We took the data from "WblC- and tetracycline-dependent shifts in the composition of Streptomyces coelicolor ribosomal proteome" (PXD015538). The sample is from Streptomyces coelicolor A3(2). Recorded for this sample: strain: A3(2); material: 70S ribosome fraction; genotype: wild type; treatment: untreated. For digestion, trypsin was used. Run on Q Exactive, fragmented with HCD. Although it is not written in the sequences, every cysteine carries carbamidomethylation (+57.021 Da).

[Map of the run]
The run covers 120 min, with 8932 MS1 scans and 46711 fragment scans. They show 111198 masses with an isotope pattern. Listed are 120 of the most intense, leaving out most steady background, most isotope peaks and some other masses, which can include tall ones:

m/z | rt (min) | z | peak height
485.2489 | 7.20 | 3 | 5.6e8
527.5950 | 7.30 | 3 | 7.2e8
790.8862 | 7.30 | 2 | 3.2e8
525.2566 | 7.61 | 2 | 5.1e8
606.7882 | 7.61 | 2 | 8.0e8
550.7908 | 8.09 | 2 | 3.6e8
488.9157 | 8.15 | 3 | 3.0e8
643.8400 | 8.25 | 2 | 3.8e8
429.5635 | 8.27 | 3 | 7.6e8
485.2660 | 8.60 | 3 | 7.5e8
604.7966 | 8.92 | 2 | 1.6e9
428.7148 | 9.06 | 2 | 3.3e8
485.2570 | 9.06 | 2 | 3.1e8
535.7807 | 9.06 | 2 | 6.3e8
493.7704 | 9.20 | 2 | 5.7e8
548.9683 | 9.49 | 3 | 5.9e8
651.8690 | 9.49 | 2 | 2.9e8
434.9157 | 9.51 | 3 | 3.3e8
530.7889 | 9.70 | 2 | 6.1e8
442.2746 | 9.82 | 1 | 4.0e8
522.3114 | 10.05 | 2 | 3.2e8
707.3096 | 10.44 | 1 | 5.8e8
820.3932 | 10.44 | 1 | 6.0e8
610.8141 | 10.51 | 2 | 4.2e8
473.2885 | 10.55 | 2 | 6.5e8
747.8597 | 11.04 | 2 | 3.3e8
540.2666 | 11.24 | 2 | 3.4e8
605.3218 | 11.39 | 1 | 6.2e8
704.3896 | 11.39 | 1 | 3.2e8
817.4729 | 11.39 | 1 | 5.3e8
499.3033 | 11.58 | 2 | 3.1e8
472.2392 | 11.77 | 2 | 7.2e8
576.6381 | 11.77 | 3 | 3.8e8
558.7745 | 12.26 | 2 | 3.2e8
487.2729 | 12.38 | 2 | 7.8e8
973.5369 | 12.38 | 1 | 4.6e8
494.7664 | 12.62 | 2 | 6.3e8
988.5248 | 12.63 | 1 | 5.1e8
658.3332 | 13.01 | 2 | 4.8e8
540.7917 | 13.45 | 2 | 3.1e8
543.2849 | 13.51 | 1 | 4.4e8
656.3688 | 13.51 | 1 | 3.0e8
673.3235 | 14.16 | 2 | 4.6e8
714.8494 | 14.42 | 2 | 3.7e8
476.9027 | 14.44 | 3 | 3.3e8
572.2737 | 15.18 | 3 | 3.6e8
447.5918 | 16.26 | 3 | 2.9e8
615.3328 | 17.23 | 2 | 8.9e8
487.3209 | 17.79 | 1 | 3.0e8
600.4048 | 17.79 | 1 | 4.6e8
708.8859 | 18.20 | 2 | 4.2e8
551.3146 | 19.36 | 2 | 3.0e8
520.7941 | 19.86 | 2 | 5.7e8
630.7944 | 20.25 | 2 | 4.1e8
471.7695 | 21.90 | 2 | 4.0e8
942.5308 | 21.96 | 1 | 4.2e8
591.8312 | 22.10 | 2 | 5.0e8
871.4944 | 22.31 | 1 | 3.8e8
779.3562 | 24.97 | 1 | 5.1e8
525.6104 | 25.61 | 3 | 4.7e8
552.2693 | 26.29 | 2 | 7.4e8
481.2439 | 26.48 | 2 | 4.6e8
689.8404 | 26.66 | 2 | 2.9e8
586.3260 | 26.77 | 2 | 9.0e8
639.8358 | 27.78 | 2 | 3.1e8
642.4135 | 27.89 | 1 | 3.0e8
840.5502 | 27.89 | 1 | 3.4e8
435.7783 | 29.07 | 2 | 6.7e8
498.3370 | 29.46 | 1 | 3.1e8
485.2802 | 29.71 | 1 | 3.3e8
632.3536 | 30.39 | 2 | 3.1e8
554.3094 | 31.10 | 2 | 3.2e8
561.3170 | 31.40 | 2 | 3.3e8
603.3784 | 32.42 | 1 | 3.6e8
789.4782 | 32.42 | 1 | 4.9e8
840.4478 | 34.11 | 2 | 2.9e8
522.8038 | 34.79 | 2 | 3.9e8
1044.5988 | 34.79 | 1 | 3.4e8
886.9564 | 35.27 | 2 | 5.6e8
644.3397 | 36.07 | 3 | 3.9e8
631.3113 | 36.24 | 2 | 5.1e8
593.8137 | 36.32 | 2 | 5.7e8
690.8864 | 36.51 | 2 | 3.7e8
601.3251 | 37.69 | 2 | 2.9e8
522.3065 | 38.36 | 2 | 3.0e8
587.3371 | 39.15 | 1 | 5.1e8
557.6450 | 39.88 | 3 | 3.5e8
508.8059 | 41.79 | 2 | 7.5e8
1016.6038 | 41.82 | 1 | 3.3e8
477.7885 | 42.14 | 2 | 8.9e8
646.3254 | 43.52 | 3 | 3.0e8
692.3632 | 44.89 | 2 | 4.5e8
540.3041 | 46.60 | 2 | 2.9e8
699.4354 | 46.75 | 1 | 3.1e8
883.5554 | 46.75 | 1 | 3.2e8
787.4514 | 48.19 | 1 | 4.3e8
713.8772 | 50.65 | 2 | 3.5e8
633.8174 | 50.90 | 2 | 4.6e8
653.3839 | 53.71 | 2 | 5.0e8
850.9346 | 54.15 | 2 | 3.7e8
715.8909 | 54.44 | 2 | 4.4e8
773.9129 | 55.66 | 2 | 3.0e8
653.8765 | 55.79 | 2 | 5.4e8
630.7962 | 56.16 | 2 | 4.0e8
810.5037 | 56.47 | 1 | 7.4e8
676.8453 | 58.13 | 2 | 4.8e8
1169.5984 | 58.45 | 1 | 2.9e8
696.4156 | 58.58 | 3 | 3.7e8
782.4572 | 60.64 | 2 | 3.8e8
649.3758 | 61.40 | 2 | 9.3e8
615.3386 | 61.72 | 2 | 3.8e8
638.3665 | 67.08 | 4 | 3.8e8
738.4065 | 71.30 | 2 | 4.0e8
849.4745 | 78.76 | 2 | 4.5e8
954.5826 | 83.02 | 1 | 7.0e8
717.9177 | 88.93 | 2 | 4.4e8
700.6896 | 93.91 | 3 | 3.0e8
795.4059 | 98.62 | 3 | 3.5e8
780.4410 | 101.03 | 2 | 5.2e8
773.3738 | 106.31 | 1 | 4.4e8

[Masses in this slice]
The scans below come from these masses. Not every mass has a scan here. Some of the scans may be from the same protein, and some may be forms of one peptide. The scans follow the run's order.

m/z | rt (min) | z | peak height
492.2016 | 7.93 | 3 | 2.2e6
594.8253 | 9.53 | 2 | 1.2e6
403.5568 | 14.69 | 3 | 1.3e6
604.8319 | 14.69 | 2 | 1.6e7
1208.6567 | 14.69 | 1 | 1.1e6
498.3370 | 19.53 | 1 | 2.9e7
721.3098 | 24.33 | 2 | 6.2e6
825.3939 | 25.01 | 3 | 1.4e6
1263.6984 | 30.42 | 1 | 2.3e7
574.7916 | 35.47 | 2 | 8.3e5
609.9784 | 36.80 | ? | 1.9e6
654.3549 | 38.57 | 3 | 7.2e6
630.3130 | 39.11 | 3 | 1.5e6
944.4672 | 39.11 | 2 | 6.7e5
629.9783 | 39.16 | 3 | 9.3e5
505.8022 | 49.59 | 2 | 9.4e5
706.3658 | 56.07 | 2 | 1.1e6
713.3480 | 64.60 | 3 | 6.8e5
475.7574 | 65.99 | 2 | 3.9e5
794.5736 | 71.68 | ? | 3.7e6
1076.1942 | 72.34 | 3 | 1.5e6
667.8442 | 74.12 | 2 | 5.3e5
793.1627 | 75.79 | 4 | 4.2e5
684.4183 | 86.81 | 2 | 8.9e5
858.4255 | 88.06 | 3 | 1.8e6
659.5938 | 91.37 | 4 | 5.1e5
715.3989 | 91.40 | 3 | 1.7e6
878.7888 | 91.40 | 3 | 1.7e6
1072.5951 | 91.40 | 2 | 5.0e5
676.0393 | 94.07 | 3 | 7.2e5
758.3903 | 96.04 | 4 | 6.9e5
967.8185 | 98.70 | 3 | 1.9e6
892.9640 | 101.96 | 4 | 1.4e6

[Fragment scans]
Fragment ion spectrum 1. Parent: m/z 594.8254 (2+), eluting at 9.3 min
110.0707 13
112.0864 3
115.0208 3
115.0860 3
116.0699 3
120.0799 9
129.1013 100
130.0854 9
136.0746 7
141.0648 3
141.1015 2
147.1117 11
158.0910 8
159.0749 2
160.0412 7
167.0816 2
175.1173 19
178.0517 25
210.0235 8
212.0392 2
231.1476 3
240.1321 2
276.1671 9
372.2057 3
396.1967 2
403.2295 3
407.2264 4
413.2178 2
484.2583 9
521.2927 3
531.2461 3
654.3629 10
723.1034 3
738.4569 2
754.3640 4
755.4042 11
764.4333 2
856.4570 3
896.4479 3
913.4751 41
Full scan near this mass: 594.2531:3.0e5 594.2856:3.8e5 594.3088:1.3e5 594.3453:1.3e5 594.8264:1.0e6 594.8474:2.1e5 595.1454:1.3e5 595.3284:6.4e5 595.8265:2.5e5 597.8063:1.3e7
Fragment annotation: 175.1173 -> y1 +R | 413.2178 -> y3 +HT | 484.2583 -> y4 +A | 654.3629 -> y6 +GI | 755.4042 -> y7 +T | 856.4570 -> y8 +T | 521.2927 -> y10^2 +KG | 276.1671 -> b2 +FK | 913.4751 -> b9 | 158.0910 -> y1-17 | 396.1967 -> y3-17 | 896.4479 -> b9-17 | 110.0707 -> H immonium | 112.0864 -> R-17 immonium | 120.0799 -> F immonium
Peptide candidates:
- FKGTTGIAHTR: confident
Source protein: Glutamine--fructose-6-phosphate aminotransferase [isomerizing] (glmS, Q9L065)

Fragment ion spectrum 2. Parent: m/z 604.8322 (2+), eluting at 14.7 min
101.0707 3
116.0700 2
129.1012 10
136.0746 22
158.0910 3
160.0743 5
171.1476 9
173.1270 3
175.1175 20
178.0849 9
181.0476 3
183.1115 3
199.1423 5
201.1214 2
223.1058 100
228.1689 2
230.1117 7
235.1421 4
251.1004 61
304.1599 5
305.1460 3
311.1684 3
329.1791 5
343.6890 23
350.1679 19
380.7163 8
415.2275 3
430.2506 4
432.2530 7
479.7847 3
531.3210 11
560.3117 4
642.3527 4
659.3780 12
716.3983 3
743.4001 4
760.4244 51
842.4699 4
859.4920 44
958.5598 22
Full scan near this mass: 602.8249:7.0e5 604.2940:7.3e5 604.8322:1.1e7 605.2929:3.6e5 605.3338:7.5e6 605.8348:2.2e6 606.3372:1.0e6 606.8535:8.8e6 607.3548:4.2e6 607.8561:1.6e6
Fragment annotation: 175.1175 -> y1 +R | 304.1599 -> y2 +E | 432.2530 -> y3 +K | 531.3210 -> y4 +V | 659.3780 -> y5 +Q | 760.4244 -> y6 +T | 380.7163 -> y6^2 | 859.4920 -> y7 +V | 430.2506 -> y7^2 | 958.5598 -> y8 +V | 479.7847 -> y8^2 | 251.1004 -> b2 +SY | 350.1679 -> b3 +V | 158.0910 -> y1-17 | 415.2275 -> y3-17 | 642.3527 -> y5-17 | 743.4001 -> y6-17 | 842.4699 -> y7-17 | 223.1058 -> a2 | 171.1476 -> internal VV-28 | 173.1270 -> internal VT-28 | 183.1115 -> internal VT-18 | 199.1423 -> internal VV | 201.1214 -> internal VT | 228.1689 -> internal VK | 230.1117 -> internal TQ | 311.1684 -> internal VTQ-18 | 329.1791 -> internal VTQ | 101.0707 -> Q immonium | 136.0746 -> Y immonium
Peptide candidates:
- SYVVTQVKER: confident
Source protein: Phage tail sheath family protein (SCO4253, Q9L0N8)

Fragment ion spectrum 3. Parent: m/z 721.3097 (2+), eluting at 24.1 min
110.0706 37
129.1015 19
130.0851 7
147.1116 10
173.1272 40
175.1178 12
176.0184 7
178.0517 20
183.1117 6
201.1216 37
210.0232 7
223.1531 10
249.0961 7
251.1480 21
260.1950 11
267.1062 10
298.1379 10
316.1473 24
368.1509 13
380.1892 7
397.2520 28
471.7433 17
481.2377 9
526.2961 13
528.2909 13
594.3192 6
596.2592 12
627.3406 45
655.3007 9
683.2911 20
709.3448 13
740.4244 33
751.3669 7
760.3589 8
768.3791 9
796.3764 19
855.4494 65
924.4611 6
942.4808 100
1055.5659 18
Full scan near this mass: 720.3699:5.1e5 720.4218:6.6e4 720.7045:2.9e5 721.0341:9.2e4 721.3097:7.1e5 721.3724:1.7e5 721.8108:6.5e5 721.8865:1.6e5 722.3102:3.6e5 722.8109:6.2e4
Fragment annotation: -
Peptide candidates: no reliable match

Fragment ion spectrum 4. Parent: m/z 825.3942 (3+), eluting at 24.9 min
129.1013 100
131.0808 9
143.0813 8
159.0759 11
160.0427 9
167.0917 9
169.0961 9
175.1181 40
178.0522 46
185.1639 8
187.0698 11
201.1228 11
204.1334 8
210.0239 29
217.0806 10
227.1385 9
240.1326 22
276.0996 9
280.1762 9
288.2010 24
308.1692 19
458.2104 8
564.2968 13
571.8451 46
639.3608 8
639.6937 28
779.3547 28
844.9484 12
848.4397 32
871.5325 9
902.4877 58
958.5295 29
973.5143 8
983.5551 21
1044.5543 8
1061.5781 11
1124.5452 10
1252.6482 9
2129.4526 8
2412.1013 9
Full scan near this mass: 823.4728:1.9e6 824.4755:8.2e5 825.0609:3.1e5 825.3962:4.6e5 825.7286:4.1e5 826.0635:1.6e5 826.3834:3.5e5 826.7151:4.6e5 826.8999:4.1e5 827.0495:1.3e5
Fragment annotation: 564.2968 -> y6 | 902.4877 -> y10 | 973.5143 -> y11 +A | 1044.5543 -> y12 +A | 201.1228 -> y2-17 | 129.1013 -> a2 | 240.1326 -> internal AAP
Peptide candidates:
- VGGSAEDAAADGSVNGAAAPAAVTGSTAK isolated at M+1: tentative
Source protein: Phage tail sheath family protein (SCO4253, Q9L0N8), if the peptide is right

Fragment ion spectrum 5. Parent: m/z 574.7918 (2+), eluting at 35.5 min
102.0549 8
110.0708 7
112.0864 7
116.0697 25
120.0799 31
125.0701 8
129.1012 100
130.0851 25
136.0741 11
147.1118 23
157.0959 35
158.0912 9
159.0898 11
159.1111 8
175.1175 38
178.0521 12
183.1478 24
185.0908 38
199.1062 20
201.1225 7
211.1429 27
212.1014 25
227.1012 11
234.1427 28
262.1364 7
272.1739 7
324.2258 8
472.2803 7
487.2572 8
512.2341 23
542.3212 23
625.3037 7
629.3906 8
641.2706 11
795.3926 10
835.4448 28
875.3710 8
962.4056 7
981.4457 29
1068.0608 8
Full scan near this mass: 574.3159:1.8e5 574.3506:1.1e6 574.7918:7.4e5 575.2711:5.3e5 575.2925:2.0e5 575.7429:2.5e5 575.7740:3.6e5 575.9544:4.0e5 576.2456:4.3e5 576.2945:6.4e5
Fragment annotation: 147.1118 -> y1 +K | 262.1364 -> y2 +D | 512.2341 -> y4 +SY | 625.3037 -> y5 +L | 835.4448 -> y7 +PI | 185.0908 -> b2 +SP | 129.1012 -> y1-18 | 130.0851 -> y1-17 | 157.0959 -> a2 | 324.2258 -> internal PIL | 102.0549 -> E immonium | 136.0741 -> Y immonium
Peptide candidates:
- SPEPILSYDK: fairly confident
Source protein: Secreted protein (SCO2780, Q9L074)

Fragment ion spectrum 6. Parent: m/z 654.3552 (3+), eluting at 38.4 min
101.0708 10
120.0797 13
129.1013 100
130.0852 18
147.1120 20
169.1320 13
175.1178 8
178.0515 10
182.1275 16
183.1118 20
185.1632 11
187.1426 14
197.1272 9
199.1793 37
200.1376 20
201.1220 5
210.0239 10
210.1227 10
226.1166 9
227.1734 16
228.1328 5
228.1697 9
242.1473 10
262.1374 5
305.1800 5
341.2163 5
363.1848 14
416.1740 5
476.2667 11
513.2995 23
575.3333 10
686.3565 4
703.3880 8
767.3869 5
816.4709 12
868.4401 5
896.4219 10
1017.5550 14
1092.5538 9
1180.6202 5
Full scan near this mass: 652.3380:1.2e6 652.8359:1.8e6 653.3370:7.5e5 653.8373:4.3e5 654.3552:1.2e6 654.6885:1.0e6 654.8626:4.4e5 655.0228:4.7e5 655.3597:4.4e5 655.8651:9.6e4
Fragment annotation: 147.1120 -> y1 +K | 305.1800 -> y3 +SA | 767.3869 -> y7 | 896.4219 -> y8 +E | 1092.5538 -> y10 +PV | 227.1734 -> b2 +LI | 129.1013 -> y1-18 | 130.0852 -> y1-17 | 200.1376 -> y2-18 | 201.1220 -> y2-17 | 199.1793 -> a2 | 416.1740 -> internal KDGD | 120.0797 -> F immonium
Peptide candidates:
- LIVKDGDKPVETFDVSAK: fairly confident
Source protein: Phage tail sheath family protein (SCO4253, Q9L0N8)

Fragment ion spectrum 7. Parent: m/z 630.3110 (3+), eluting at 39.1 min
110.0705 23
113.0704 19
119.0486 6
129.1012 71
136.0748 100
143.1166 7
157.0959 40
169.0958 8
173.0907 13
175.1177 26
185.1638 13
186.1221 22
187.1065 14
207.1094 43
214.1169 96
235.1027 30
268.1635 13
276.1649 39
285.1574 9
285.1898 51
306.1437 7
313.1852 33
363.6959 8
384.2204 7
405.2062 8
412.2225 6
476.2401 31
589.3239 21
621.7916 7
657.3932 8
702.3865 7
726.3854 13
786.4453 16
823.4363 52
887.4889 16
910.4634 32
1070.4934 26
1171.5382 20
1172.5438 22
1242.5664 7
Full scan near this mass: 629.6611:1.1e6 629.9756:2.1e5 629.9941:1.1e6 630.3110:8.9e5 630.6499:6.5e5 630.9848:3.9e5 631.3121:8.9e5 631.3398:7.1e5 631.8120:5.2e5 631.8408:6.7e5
Fragment annotation: 175.1177 -> y1 +R | 276.1649 -> y2 +T | 405.2062 -> y3 +E | 476.2401 -> y4 +A | 589.3239 -> y5 +L | 726.3854 -> y6 +H | 363.6959 -> y6^2 | 823.4363 -> y7 +P | 412.2225 -> y7^2 | 910.4634 -> y8 +S | 1070.4934 -> y9 +C | 1171.5382 -> y10 +T | 1242.5664 -> y11 +A | 621.7916 -> y11^2 | 157.0959 -> b2 +VG | 214.1169 -> b3 +G | 313.1852 -> b4 +V | 129.1012 -> a2 | 186.1221 -> a3 | 285.1898 -> a4 | 173.0907 -> internal AT | 306.1437 -> internal AYA | 110.0705 -> H immonium | 136.0748 -> Y immonium | 1172.5438 -> y10 isotope
Peptide candidates:
- VGGVVAYATCSPHLAETR isolated at M+1: fairly confident
Source protein: Conserved hypothetical Sun-family protein SCL6.29c (SCO1472, Q9L0Y7)

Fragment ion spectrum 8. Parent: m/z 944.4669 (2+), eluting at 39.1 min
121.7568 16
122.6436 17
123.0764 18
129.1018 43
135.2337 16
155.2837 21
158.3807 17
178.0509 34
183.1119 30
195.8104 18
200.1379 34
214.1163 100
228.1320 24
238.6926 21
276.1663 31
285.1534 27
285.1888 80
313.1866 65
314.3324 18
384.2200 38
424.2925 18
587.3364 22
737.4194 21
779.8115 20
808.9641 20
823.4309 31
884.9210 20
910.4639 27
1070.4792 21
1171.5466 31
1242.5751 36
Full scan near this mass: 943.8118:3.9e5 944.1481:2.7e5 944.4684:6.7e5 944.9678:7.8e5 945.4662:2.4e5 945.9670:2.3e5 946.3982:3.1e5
Fragment annotation: 276.1663 -> y2 +TR | 823.4309 -> y7 | 910.4639 -> y8 +S | 1070.4792 -> y9 +C | 1171.5466 -> y10 +T | 1242.5751 -> y11 +A | 214.1163 -> b3 +VGG | 313.1866 -> b4 +V | 129.1018 -> a2 | 285.1888 -> a4
Peptide candidates:
- VGGVVAYATCSPHLAETR: fairly confident
Source protein: Conserved hypothetical Sun-family protein SCL6.29c (SCO1472, Q9L0Y7)

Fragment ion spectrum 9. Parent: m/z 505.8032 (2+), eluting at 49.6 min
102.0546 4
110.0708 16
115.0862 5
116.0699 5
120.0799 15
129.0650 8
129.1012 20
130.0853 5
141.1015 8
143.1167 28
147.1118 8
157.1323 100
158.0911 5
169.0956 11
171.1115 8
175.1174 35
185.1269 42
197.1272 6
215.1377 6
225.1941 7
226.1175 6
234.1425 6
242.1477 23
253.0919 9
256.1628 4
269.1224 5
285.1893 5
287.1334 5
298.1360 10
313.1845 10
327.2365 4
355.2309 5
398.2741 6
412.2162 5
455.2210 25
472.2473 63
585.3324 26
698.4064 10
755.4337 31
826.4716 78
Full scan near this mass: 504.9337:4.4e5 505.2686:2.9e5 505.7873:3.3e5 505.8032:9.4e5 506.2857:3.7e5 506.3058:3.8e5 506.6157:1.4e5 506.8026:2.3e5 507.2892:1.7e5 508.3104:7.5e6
Fragment annotation: 175.1174 -> y1 +R | 472.2473 -> y4 +PAE | 585.3324 -> y5 +L | 755.4337 -> y7 +GL | 826.4716 -> y8 +A | 185.1269 -> b2 +AI | 256.1628 -> b3 +A | 313.1845 -> b4 +G | 158.0911 -> y1-17 | 287.1334 -> y2-17 | 455.2210 -> y4-17 | 157.1323 -> a2 | 285.1893 -> a4 | 129.0650 -> internal AG | 141.1015 -> internal PA-28 | 143.1167 -> internal GL-28 | 169.0956 -> internal PA | 171.1115 -> internal GL | 242.1477 -> internal IAG | 298.1360 -> internal PAE | 355.2309 -> internal IAGL | 102.0546 -> E immonium
Peptide candidates:
- AIAGLLPAER: fairly confident
Source protein: ABC transporter ATP-binding component (SCO6758, Q9X7V3)

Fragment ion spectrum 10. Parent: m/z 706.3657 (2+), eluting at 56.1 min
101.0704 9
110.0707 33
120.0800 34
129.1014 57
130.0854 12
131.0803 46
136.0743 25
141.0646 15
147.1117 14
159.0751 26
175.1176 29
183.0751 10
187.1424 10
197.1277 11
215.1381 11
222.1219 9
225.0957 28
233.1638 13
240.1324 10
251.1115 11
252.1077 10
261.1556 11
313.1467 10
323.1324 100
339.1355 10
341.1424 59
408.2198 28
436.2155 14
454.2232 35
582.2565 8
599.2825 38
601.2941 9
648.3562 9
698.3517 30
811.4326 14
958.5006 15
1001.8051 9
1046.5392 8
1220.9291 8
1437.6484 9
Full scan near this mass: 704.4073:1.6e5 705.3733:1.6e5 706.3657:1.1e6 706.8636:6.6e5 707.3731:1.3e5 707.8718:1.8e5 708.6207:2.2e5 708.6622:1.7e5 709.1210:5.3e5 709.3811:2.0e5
Fragment annotation: 147.1117 -> y1 +K | 261.1556 -> y2 +N | 599.2825 -> y5 +SHN | 698.3517 -> y6 +V | 811.4326 -> y7 +L | 958.5006 -> y8 +F | 183.0751 -> b2 +[Gln->pyro-Glu]-QA | 341.1424 -> b4 +GT | 454.2232 -> b5 +I | 601.2941 -> b6 +F | 129.1014 -> y1-18 | 130.0854 -> y1-17 | 582.2565 -> y5-17 | 323.1324 -> b4-18 | 436.2155 -> b5-18 | 313.1467 -> a4 | 131.0803 -> internal GT-28 | 141.0646 -> internal GT-18 | 159.0751 -> internal GT | 187.1424 -> internal TI-28 | 197.1277 -> internal TI-18 | 215.1381 -> internal TI | 225.0957 -> internal SH | 252.1077 -> internal HN | 339.1355 -> internal SHN | 101.0704 -> Q immonium | 110.0707 -> H immonium | 120.0800 -> F immonium
Peptide candidates:
- [Gln->pyro-Glu]-QAGTIFLVSHNNK: confident
Source protein: ABC transporter ATP-binding component (SCO6758, Q9X7V3)

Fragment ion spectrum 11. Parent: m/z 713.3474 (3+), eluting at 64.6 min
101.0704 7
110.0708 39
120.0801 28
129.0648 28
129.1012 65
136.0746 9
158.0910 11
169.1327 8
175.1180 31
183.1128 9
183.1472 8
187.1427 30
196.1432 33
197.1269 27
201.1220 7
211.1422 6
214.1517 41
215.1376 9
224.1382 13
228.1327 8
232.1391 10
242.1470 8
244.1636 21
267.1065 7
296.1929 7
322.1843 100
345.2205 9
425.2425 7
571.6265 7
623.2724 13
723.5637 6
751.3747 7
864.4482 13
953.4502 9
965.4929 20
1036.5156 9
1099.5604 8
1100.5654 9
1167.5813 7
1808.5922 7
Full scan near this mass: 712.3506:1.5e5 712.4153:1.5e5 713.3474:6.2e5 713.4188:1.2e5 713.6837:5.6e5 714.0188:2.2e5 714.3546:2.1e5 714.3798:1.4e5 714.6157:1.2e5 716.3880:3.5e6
Fragment annotation: 175.1180 -> y1 +R | 322.1843 -> y2 +F | 623.2724 -> y5 +ADD | 751.3747 -> y6 +K | 864.4482 -> y7 +L | 965.4929 -> y8 +T | 1036.5156 -> y9 +A | 1167.5813 -> y10 +M | 242.1470 -> b2 +QI | 158.0910 -> y1-17 | 224.1382 -> b2-18 | 425.2425 -> b4-17 | 953.4502 -> b9-18 | 101.0704 -> a1 | 214.1517 -> a2 | 183.1128 -> internal VT-18 | 187.1427 -> internal TL-28 | 197.1269 -> internal TL-18 | 201.1220 -> internal VT | 215.1376 -> internal TL | 120.0801 -> F immonium
Peptide candidates:
- QIVTLDDGEMATLKADDFR: fairly confident
Source protein: Glutamine--fructose-6-phosphate aminotransferase [isomerizing] (glmS, Q9L065)

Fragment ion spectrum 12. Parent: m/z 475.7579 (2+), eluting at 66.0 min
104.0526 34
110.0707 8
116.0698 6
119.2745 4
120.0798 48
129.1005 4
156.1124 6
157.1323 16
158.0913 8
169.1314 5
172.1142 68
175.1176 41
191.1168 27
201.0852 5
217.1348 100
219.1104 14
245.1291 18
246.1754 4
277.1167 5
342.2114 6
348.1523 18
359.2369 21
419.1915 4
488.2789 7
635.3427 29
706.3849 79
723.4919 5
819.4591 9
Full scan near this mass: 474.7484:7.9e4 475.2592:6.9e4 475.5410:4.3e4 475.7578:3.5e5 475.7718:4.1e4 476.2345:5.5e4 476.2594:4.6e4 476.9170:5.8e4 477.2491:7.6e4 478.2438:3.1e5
Fragment annotation: 175.1176 -> y1 +R | 359.2369 -> y3 +AL | 488.2789 -> y4 +E | 635.3427 -> y5 +F | 706.3849 -> y6 +A | 819.4591 -> y7 +L | 245.1291 -> b2 +ML | 158.0913 -> y1-17 | 342.2114 -> y3-17 | 217.1348 -> a2 | 191.1168 -> internal AF-28 | 201.0852 -> internal EA | 219.1104 -> internal AF | 277.1167 -> internal FE | 348.1523 -> internal AFE | 419.1915 -> internal AFEA | 104.0526 -> M immonium | 120.0798 -> F immonium
Peptide candidates:
- MLAFEALR: confident
Source protein: Conserved hypothetical Sun-family protein SCL6.29c (SCO1472, Q9L0Y7)

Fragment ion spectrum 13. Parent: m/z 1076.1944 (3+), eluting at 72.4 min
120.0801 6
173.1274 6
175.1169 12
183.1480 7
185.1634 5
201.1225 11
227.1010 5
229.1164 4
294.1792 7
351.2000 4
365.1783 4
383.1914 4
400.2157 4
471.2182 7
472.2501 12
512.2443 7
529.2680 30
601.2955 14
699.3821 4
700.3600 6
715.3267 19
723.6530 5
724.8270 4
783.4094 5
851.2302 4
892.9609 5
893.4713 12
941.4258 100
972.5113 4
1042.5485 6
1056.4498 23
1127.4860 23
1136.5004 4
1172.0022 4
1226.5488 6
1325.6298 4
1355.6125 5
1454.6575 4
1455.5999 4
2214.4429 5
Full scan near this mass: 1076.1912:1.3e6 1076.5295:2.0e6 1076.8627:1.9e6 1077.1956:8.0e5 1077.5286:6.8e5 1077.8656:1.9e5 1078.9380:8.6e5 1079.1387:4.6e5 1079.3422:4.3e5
Fragment annotation: 175.1169 -> y1 +R | 472.2501 -> y4 +PAE | 529.2680 -> y5 +G | 715.3267 -> y7 +GE | 941.4258 -> y9 +PE | 471.2182 -> y9^2 | 1056.4498 -> y10 +D | 1127.4860 -> y11 +A | 1226.5488 -> y12 +V | 1355.6125 -> y13 +E | 1454.6575 -> y14 +V | 400.2157 -> b4 | 512.2443 -> y5-17 | 383.1914 -> b4-17 | 601.2955 -> b6-17 | 699.3821 -> b7-18 | 700.3600 -> b7-17 | 972.5113 -> b10-18 | 173.1274 -> internal VT-28 | 201.1225 -> internal VT | 227.1010 -> internal PE | 229.1164 -> internal VE | 120.0801 -> F immonium
Peptide candidates:
- QLGTFAVTATAAGQSGPLTVEVADPEGEGPAER: fairly confident
Source protein: Phage tail sheath family protein (SCO4253, Q9L0N8)

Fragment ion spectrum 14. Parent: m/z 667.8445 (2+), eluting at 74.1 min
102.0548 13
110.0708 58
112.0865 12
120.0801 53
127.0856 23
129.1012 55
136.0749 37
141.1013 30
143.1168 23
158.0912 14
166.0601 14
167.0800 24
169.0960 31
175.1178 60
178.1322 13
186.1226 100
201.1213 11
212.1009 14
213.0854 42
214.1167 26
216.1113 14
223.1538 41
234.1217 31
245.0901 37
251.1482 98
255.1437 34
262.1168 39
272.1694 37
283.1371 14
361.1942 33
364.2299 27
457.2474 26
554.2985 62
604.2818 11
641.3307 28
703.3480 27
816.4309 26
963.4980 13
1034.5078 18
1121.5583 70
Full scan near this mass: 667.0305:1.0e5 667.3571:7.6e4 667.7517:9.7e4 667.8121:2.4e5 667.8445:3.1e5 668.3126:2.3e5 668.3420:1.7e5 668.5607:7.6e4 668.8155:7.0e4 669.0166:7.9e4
Fragment annotation: 175.1178 -> y1 +R | 361.1942 -> y2 +W | 604.2818 -> y4 +NE | 703.3480 -> y5 +V | 816.4309 -> y6 +L | 963.4980 -> y7 +F | 1121.5583 -> y9 +SA | 214.1167 -> b2 +NV | 158.0912 -> y1-17 | 283.1371 -> b3-18 | 186.1226 -> a2 | 102.0548 -> E immonium | 112.0865 -> R-17 immonium | 120.0801 -> F immonium
Peptide candidates:
- NVSAFLVNEWR: confident
Source protein: Phage tail sheath family protein (SCO4253, Q9L0N8)

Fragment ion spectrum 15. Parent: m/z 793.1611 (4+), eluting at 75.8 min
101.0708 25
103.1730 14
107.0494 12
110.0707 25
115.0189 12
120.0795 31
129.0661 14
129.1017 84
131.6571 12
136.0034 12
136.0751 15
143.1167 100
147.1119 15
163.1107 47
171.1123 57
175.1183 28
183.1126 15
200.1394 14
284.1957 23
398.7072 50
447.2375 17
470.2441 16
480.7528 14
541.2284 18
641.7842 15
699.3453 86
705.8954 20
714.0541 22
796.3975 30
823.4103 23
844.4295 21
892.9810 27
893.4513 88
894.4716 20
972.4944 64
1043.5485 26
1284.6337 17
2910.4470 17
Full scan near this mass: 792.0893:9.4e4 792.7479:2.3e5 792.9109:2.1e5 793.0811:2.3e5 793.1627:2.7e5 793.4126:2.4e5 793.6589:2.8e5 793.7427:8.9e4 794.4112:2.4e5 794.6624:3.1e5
Fragment annotation: 175.1183 -> y1 +R | 699.3453 -> y6 | 796.3975 -> y7 +P | 398.7072 -> y7^2 | 893.4513 -> y8 +P | 447.2375 -> y8^2 | 171.1123 -> b2 +AV | 894.4716 -> b25^3 | 470.2441 -> y4-18 | 143.1167 -> a2 | 284.1957 -> internal LGL | 101.0708 -> Q immonium | 110.0707 -> H immonium
Peptide candidates:
- AVQLGLIAHCELMGDRVAIIDPPPNQNAR isolated at M+1: tentative
Source protein: Phage tail sheath family protein (SCO4253, Q9L0N8), if the peptide is right

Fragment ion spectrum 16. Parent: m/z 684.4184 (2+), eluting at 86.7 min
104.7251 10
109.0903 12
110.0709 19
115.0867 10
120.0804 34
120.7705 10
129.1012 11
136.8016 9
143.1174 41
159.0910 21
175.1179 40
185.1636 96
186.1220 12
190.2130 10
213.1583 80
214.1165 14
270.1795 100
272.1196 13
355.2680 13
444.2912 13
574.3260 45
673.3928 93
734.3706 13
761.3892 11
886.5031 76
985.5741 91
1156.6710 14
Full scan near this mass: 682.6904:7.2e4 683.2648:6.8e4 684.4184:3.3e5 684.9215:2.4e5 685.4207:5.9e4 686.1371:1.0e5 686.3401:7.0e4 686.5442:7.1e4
Fragment annotation: 175.1179 -> y1 +R | 574.3260 -> y6 | 673.3928 -> y7 +V | 886.5031 -> y9 +NV | 985.5741 -> y10 +V | 213.1583 -> b2 +VL | 270.1795 -> b3 +G | 185.1636 -> a2 | 186.1220 -> internal VN-28 | 214.1165 -> internal VN
Peptide candidates:
- VLGIVNVVGSAIAR: confident
Source protein: Glutamine--fructose-6-phosphate aminotransferase [isomerizing] (glmS, Q9L065)

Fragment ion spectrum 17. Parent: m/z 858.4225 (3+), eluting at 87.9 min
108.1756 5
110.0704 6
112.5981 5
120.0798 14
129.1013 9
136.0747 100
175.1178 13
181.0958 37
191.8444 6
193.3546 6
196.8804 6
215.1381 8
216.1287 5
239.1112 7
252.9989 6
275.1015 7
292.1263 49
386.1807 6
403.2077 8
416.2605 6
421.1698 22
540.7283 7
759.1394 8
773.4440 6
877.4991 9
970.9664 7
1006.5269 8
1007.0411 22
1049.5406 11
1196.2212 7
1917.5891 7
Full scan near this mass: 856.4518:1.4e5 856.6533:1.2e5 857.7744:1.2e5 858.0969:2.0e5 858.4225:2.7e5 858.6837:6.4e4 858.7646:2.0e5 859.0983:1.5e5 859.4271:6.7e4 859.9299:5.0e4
Fragment annotation: 175.1178 -> y1 +R | 403.2077 -> y3 +PM | 877.4991 -> y7 | 1049.5406 -> y9 +GD | 970.9664 -> y17^2 | 292.1263 -> b2 +YQ | 421.1698 -> b3 +E | 386.1807 -> y3-17 | 275.1015 -> b2-17 | 215.1381 -> internal IT | 120.0798 -> F immonium | 136.0747 -> Y immonium
Peptide candidates:
- YQEIVDFSGIN[Deamidated]EKGDFITLPMR: leaning
- YQEIVDFSGINEKGDFITLPMR isolated at M+1: doubtful
Source protein: ABC transporter ATP-binding component (SCO6758, Q9X7V3)

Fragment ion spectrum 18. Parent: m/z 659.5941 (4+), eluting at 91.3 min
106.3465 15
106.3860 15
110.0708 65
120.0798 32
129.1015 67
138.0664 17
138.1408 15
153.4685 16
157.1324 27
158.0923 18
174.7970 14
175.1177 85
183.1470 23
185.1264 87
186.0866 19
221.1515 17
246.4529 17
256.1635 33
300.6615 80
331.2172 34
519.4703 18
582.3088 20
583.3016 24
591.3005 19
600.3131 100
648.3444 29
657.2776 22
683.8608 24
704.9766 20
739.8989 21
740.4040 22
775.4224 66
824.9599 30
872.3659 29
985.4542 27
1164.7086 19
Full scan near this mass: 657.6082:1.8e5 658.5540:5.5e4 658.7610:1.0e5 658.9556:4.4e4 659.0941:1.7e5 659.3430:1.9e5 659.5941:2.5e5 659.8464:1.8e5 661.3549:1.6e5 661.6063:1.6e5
Fragment annotation: 175.1177 -> y1 +R | 331.2172 -> y2 +R | 600.3131 -> y5 +GPD | 300.6615 -> y5^2 | 591.3005 -> y11^2 | 739.8989 -> y14^2 +LAL | 775.4224 -> y15^2 +A | 824.9599 -> y16^2 +V | 657.2776 -> b7 | 872.3659 -> b9 +SQ | 985.4542 -> b10 +L | 158.0923 -> y1-17 | 582.3088 -> y5-18 | 157.1324 -> internal AL-28 | 185.1264 -> internal AL | 186.0866 -> internal AN | 256.1635 -> internal ALA | 740.4040 -> y14^2 isotope
Peptide candidates:
- AGVQDEGSQLVALALANAPLDGPDRR isolated at M+2: fairly confident
Source protein: Conserved hypothetical Sun-family protein SCL6.29c (SCO1472, Q9L0Y7)

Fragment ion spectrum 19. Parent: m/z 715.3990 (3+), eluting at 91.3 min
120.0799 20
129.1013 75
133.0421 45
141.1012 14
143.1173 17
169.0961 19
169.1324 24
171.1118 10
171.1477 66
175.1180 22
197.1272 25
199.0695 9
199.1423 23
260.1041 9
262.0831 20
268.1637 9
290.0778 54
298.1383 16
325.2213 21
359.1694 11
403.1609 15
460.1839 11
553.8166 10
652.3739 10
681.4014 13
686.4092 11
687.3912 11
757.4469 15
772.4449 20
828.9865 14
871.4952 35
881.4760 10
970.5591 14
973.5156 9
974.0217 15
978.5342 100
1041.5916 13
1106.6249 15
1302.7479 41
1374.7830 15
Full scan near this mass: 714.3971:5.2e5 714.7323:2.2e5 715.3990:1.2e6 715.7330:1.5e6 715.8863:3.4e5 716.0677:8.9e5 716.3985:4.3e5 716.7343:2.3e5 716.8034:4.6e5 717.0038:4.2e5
Fragment annotation: 175.1180 -> y1 +R | 681.4014 -> y5 | 881.4760 -> y7 +AE | 978.5342 -> y8 +P | 1106.6249 -> y9 +K | 553.8166 -> y9^2 | 1302.7479 -> y11 +PV | 687.3912 -> y12^2 +A | 772.4449 -> y14^2 +GI | 828.9865 -> y15^2 +I | 973.5156 -> y17^2 +CE | 199.1423 -> b2 +VV | 359.1694 -> b3 +C | 171.1477 -> a2 | 141.1012 -> internal AP-28 | 143.1173 -> internal IG-28 | 169.0961 -> internal AP | 169.1324 -> internal PV-28 | 171.1118 -> internal IG | 197.1272 -> internal PV | 260.1041 -> internal VC | 262.0831 -> internal CE-28 | 268.1637 -> internal APV | 290.0778 -> internal CE | 298.1383 -> internal PAE | 325.2213 -> internal PVK | 403.1609 -> internal CEI | 460.1839 -> internal CEIG | 120.0799 -> F immonium | 133.0421 -> C(cam) immonium | 974.0217 -> y17^2 isotope
Peptide candidates:
- VVCEIGIAPVKPAEFVIFR: confident
Source protein: Phage tail sheath family protein (SCO4253, Q9L0N8)

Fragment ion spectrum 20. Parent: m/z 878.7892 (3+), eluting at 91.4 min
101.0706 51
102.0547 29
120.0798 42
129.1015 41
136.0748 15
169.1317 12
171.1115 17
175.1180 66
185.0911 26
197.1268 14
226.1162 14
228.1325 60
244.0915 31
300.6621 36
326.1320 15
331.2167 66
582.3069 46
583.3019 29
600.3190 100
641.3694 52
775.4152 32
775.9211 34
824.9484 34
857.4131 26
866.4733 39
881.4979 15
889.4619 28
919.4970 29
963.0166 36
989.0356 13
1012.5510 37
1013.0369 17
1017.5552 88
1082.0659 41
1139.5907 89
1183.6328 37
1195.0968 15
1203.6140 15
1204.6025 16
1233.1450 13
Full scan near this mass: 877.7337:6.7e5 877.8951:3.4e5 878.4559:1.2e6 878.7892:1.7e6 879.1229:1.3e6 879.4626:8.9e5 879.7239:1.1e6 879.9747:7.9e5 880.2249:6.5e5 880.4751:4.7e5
Fragment annotation: 175.1180 -> y1 +R | 331.2167 -> y2 +R | 600.3190 -> y5 +GPD | 300.6621 -> y5^2 | 775.4152 -> y15^2 | 824.9484 -> y16^2 +V | 881.4979 -> y17^2 +L | 989.0356 -> y19^2 +SQ | 1017.5552 -> y20^2 +G | 1082.0659 -> y21^2 +E | 1139.5907 -> y22^2 +D | 1203.6140 -> y23^2 +Q | 228.1325 -> b3 +AGV | 582.3069 -> y5-18 | 583.3019 -> y5-17 | 1195.0968 -> y23-17^2 | 101.0706 -> a2 | 171.1115 -> internal VA | 244.0915 -> internal QD | 102.0547 -> E immonium | 775.9211 -> y15^2 isotope
Peptide candidates:
- AGVQDEGSQLVALALANAPLDGPDRR isolated at M+1: fairly confident
Source protein: Conserved hypothetical Sun-family protein SCL6.29c (SCO1472, Q9L0Y7)

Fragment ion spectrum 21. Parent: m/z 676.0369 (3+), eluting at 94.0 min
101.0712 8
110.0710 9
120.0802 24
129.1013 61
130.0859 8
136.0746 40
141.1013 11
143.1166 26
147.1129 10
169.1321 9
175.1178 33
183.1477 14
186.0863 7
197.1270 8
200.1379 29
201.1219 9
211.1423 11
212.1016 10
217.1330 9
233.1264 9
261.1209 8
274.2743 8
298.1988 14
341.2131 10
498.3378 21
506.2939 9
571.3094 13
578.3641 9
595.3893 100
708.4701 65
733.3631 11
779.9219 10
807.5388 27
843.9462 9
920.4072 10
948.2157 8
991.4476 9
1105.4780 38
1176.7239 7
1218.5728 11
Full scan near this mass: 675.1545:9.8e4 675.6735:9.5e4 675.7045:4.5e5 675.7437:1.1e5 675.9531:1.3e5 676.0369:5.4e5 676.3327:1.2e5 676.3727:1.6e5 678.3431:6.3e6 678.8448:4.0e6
Fragment annotation: 175.1178 -> y1 +R | 498.3378 -> y4 +PLL | 595.3893 -> y5 +P | 298.1988 -> y5^2 | 708.4701 -> y6 +L | 807.5388 -> y7 +V | 920.4072 -> b8 | 991.4476 -> b9 +A | 1105.4780 -> b10 +N | 1218.5728 -> b11 +L | 578.3641 -> y5-17 | 143.1166 -> a2 | 183.1477 -> internal LP-28 | 186.0863 -> internal AN | 211.1423 -> internal LP | 136.0746 -> Y immonium
Peptide candidates:
- AVDERDAYANLVLPPLLR isolated at M+1: fairly confident
Source protein: Conserved hypothetical Sun-family protein SCL6.29c (SCO1472, Q9L0Y7)

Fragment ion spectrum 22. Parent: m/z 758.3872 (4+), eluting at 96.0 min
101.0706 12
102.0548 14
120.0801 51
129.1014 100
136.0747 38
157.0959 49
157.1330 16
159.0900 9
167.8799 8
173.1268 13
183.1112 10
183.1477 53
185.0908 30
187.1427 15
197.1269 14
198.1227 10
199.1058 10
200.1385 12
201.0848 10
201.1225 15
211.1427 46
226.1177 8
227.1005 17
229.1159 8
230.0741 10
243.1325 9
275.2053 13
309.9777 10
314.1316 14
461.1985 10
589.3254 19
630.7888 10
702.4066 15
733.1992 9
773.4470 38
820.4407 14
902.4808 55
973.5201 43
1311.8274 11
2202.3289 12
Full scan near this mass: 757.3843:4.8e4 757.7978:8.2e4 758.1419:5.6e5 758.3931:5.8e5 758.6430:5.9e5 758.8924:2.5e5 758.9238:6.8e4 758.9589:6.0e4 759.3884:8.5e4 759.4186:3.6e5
Fragment annotation: 275.2053 -> y2 +KK | 589.3254 -> y5 +ENA | 702.4066 -> y6 +I | 773.4470 -> y7 +A | 902.4808 -> y8 +E | 973.5201 -> y9 +A | 820.4407 -> y15^2 | 185.0908 -> b2 +SP | 314.1316 -> b3 +E | 129.1014 -> y1-18 | 157.0959 -> a2 | 102.0548 -> E immonium | 136.0747 -> Y immonium
Peptide candidates:
- SPEPILSYDKCTPLLDN[Deamidated]LAEAIENAKK: fairly confident
- SPEPILSYDKCTPLLDNLAEAIENAKK isolated at M+1: doubtful
Source protein: Secreted protein (SCO2780, Q9L074)

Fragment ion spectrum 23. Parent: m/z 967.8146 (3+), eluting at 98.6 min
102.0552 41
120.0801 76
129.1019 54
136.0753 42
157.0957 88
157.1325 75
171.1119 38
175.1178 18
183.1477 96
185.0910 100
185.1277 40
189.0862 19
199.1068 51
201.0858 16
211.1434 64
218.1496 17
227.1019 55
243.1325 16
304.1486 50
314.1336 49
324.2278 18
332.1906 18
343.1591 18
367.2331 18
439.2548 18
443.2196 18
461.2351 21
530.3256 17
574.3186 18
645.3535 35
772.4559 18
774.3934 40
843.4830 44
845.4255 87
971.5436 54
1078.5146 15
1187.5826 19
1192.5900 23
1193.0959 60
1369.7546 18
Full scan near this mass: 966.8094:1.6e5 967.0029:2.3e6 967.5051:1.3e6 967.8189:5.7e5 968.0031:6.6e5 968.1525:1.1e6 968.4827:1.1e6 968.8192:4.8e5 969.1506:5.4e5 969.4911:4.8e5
Fragment annotation: 218.1496 -> y2 +AK | 332.1906 -> y3 +N | 461.2351 -> y4 +E | 574.3186 -> y5 +I | 645.3535 -> y6 +A | 774.3934 -> y7 +E | 845.4255 -> y8 +A | 1187.5826 -> y11 +DNL | 185.0910 -> b2 +SP | 314.1336 -> b3 +E | 129.1019 -> y1-18 | 443.2196 -> y4-18 | 157.0957 -> a2 | 324.2278 -> internal PIL | 343.1591 -> internal LDN | 439.2548 -> internal PLLD | 102.0552 -> E immonium | 136.0753 -> Y immonium
Peptide candidates:
- SPEPILSYDKCTPLLDNLAEAIENAK: fairly confident
Source protein: Secreted protein (SCO2780, Q9L074)

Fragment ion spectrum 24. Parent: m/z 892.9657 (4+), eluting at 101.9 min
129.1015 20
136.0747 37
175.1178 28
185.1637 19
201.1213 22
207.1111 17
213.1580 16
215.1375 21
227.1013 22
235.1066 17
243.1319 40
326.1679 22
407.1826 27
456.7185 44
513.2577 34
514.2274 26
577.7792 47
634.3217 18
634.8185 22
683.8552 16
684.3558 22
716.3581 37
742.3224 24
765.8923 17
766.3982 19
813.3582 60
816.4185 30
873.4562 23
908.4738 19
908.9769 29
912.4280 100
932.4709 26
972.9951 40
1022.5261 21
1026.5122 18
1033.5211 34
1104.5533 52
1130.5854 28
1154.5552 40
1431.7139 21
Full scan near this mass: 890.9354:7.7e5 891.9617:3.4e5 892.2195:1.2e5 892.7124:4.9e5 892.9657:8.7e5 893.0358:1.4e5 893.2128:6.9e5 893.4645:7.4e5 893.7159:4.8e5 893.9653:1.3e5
Fragment annotation: -
Peptide candidates: no reliable match

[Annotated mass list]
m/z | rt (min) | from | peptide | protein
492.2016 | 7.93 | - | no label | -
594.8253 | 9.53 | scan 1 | FKGTTGIAHTR | glmS
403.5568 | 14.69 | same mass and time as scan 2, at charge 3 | SYVVTQVKER | Phage tail sheath family protein (Q9L0N8)
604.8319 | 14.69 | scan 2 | SYVVTQVKER | Phage tail sheath family protein (Q9L0N8)
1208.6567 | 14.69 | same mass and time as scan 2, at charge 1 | SYVVTQVKER | Phage tail sheath family protein (Q9L0N8)
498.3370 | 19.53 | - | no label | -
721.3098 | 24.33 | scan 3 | no label | -
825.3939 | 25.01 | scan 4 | VGGSAEDAAADGSVNGAAAPAAVTGSTAK isolated at M+1 (uncertain) | Phage tail sheath family protein (Q9L0N8), if the peptide is right
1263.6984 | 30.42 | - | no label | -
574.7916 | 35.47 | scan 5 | SPEPILSYDK | Secreted protein (Q9L074)
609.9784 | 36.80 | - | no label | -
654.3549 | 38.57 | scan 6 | LIVKDGDKPVETFDVSAK | Phage tail sheath family protein (Q9L0N8)
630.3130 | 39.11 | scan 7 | VGGVVAYATCSPHLAETR isolated at M+1 | Conserved hypothetical Sun-family protein SCL6.29c (Q9L0Y7)
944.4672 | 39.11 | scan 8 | VGGVVAYATCSPHLAETR | Conserved hypothetical Sun-family protein SCL6.29c (Q9L0Y7)
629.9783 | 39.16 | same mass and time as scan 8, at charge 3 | VGGVVAYATCSPHLAETR | Conserved hypothetical Sun-family protein SCL6.29c (Q9L0Y7)
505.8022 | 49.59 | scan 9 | AIAGLLPAER | ABC transporter ATP-binding component (Q9X7V3)
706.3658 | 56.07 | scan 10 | [Gln->pyro-Glu]-QAGTIFLVSHNNK | ABC transporter ATP-binding component (Q9X7V3)
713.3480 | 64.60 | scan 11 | QIVTLDDGEMATLKADDFR | glmS
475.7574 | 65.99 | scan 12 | MLAFEALR | Conserved hypothetical Sun-family protein SCL6.29c (Q9L0Y7)
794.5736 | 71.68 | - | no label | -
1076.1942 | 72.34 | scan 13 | QLGTFAVTATAAGQSGPLTVEVADPEGEGPAER | Phage tail sheath family protein (Q9L0N8)
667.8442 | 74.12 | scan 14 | NVSAFLVNEWR | Phage tail sheath family protein (Q9L0N8)
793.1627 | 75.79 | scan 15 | AVQLGLIAHCELMGDRVAIIDPPPNQNAR isolated at M+1 (uncertain) | Phage tail sheath family protein (Q9L0N8), if the peptide is right
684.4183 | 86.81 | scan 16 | VLGIVNVVGSAIAR | glmS
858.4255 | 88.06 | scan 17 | YQEIVDFSGIN[Deamidated]EKGDFITLPMR (uncertain) | ABC transporter ATP-binding component (Q9X7V3)
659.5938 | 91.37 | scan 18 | AGVQDEGSQLVALALANAPLDGPDRR isolated at M+2 | Conserved hypothetical Sun-family protein SCL6.29c (Q9L0Y7)
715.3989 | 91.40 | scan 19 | VVCEIGIAPVKPAEFVIFR | Phage tail sheath family protein (Q9L0N8)
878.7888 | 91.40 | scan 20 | AGVQDEGSQLVALALANAPLDGPDRR isolated at M+1 | Conserved hypothetical Sun-family protein SCL6.29c (Q9L0Y7)
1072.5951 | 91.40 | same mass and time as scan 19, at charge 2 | VVCEIGIAPVKPAEFVIFR | Phage tail sheath family protein (Q9L0N8)
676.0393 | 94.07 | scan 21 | AVDERDAYANLVLPPLLR isolated at M+1 | Conserved hypothetical Sun-family protein SCL6.29c (Q9L0Y7)
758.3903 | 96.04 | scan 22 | SPEPILSYDKCTPLLDN[Deamidated]LAEAIENAKK | Secreted protein (Q9L074)
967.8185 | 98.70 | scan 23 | SPEPILSYDKCTPLLDNLAEAIENAK | Secreted protein (Q9L074)
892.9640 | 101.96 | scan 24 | no label | -

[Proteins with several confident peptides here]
- Scans 1, 11 and 16: 3 peptides of Glutamine--fructose-6-phosphate aminotransferase [isomerizing] (glmS, Q9L065). These scans cover residues 64-74, 203-221 and 371-384 of its 605 residues.
- Scans 2, 6, 13, 14 and 19: 5 peptides of Phage tail sheath family protein (SCO4253, Q9L0N8). These scans cover residues 122-154, 157-174, 179-188, 461-471 and 503-521 of its 534 residues. Scans 4 and 15 may belong here too.
- Scans 5, 22 and 23: 3 peptides of Secreted protein (SCO2780, Q9L074). These scans cover residues 321-347 of its 349 residues.
- Scans 7, 8, 12, 18, 20 and 21: 4 peptides of Conserved hypothetical Sun-family protein SCL6.29c (SCO1472, Q9L0Y7). These scans cover residues 25-50, 261-286 and 403-420 of its 475 residues.
- Scans 9, 10 and 17: 3 peptides of ABC transporter ATP-binding component (SCO6758, Q9X7V3). These scans cover residues 79-88, 134-155 and 205-217 of its 253 residues.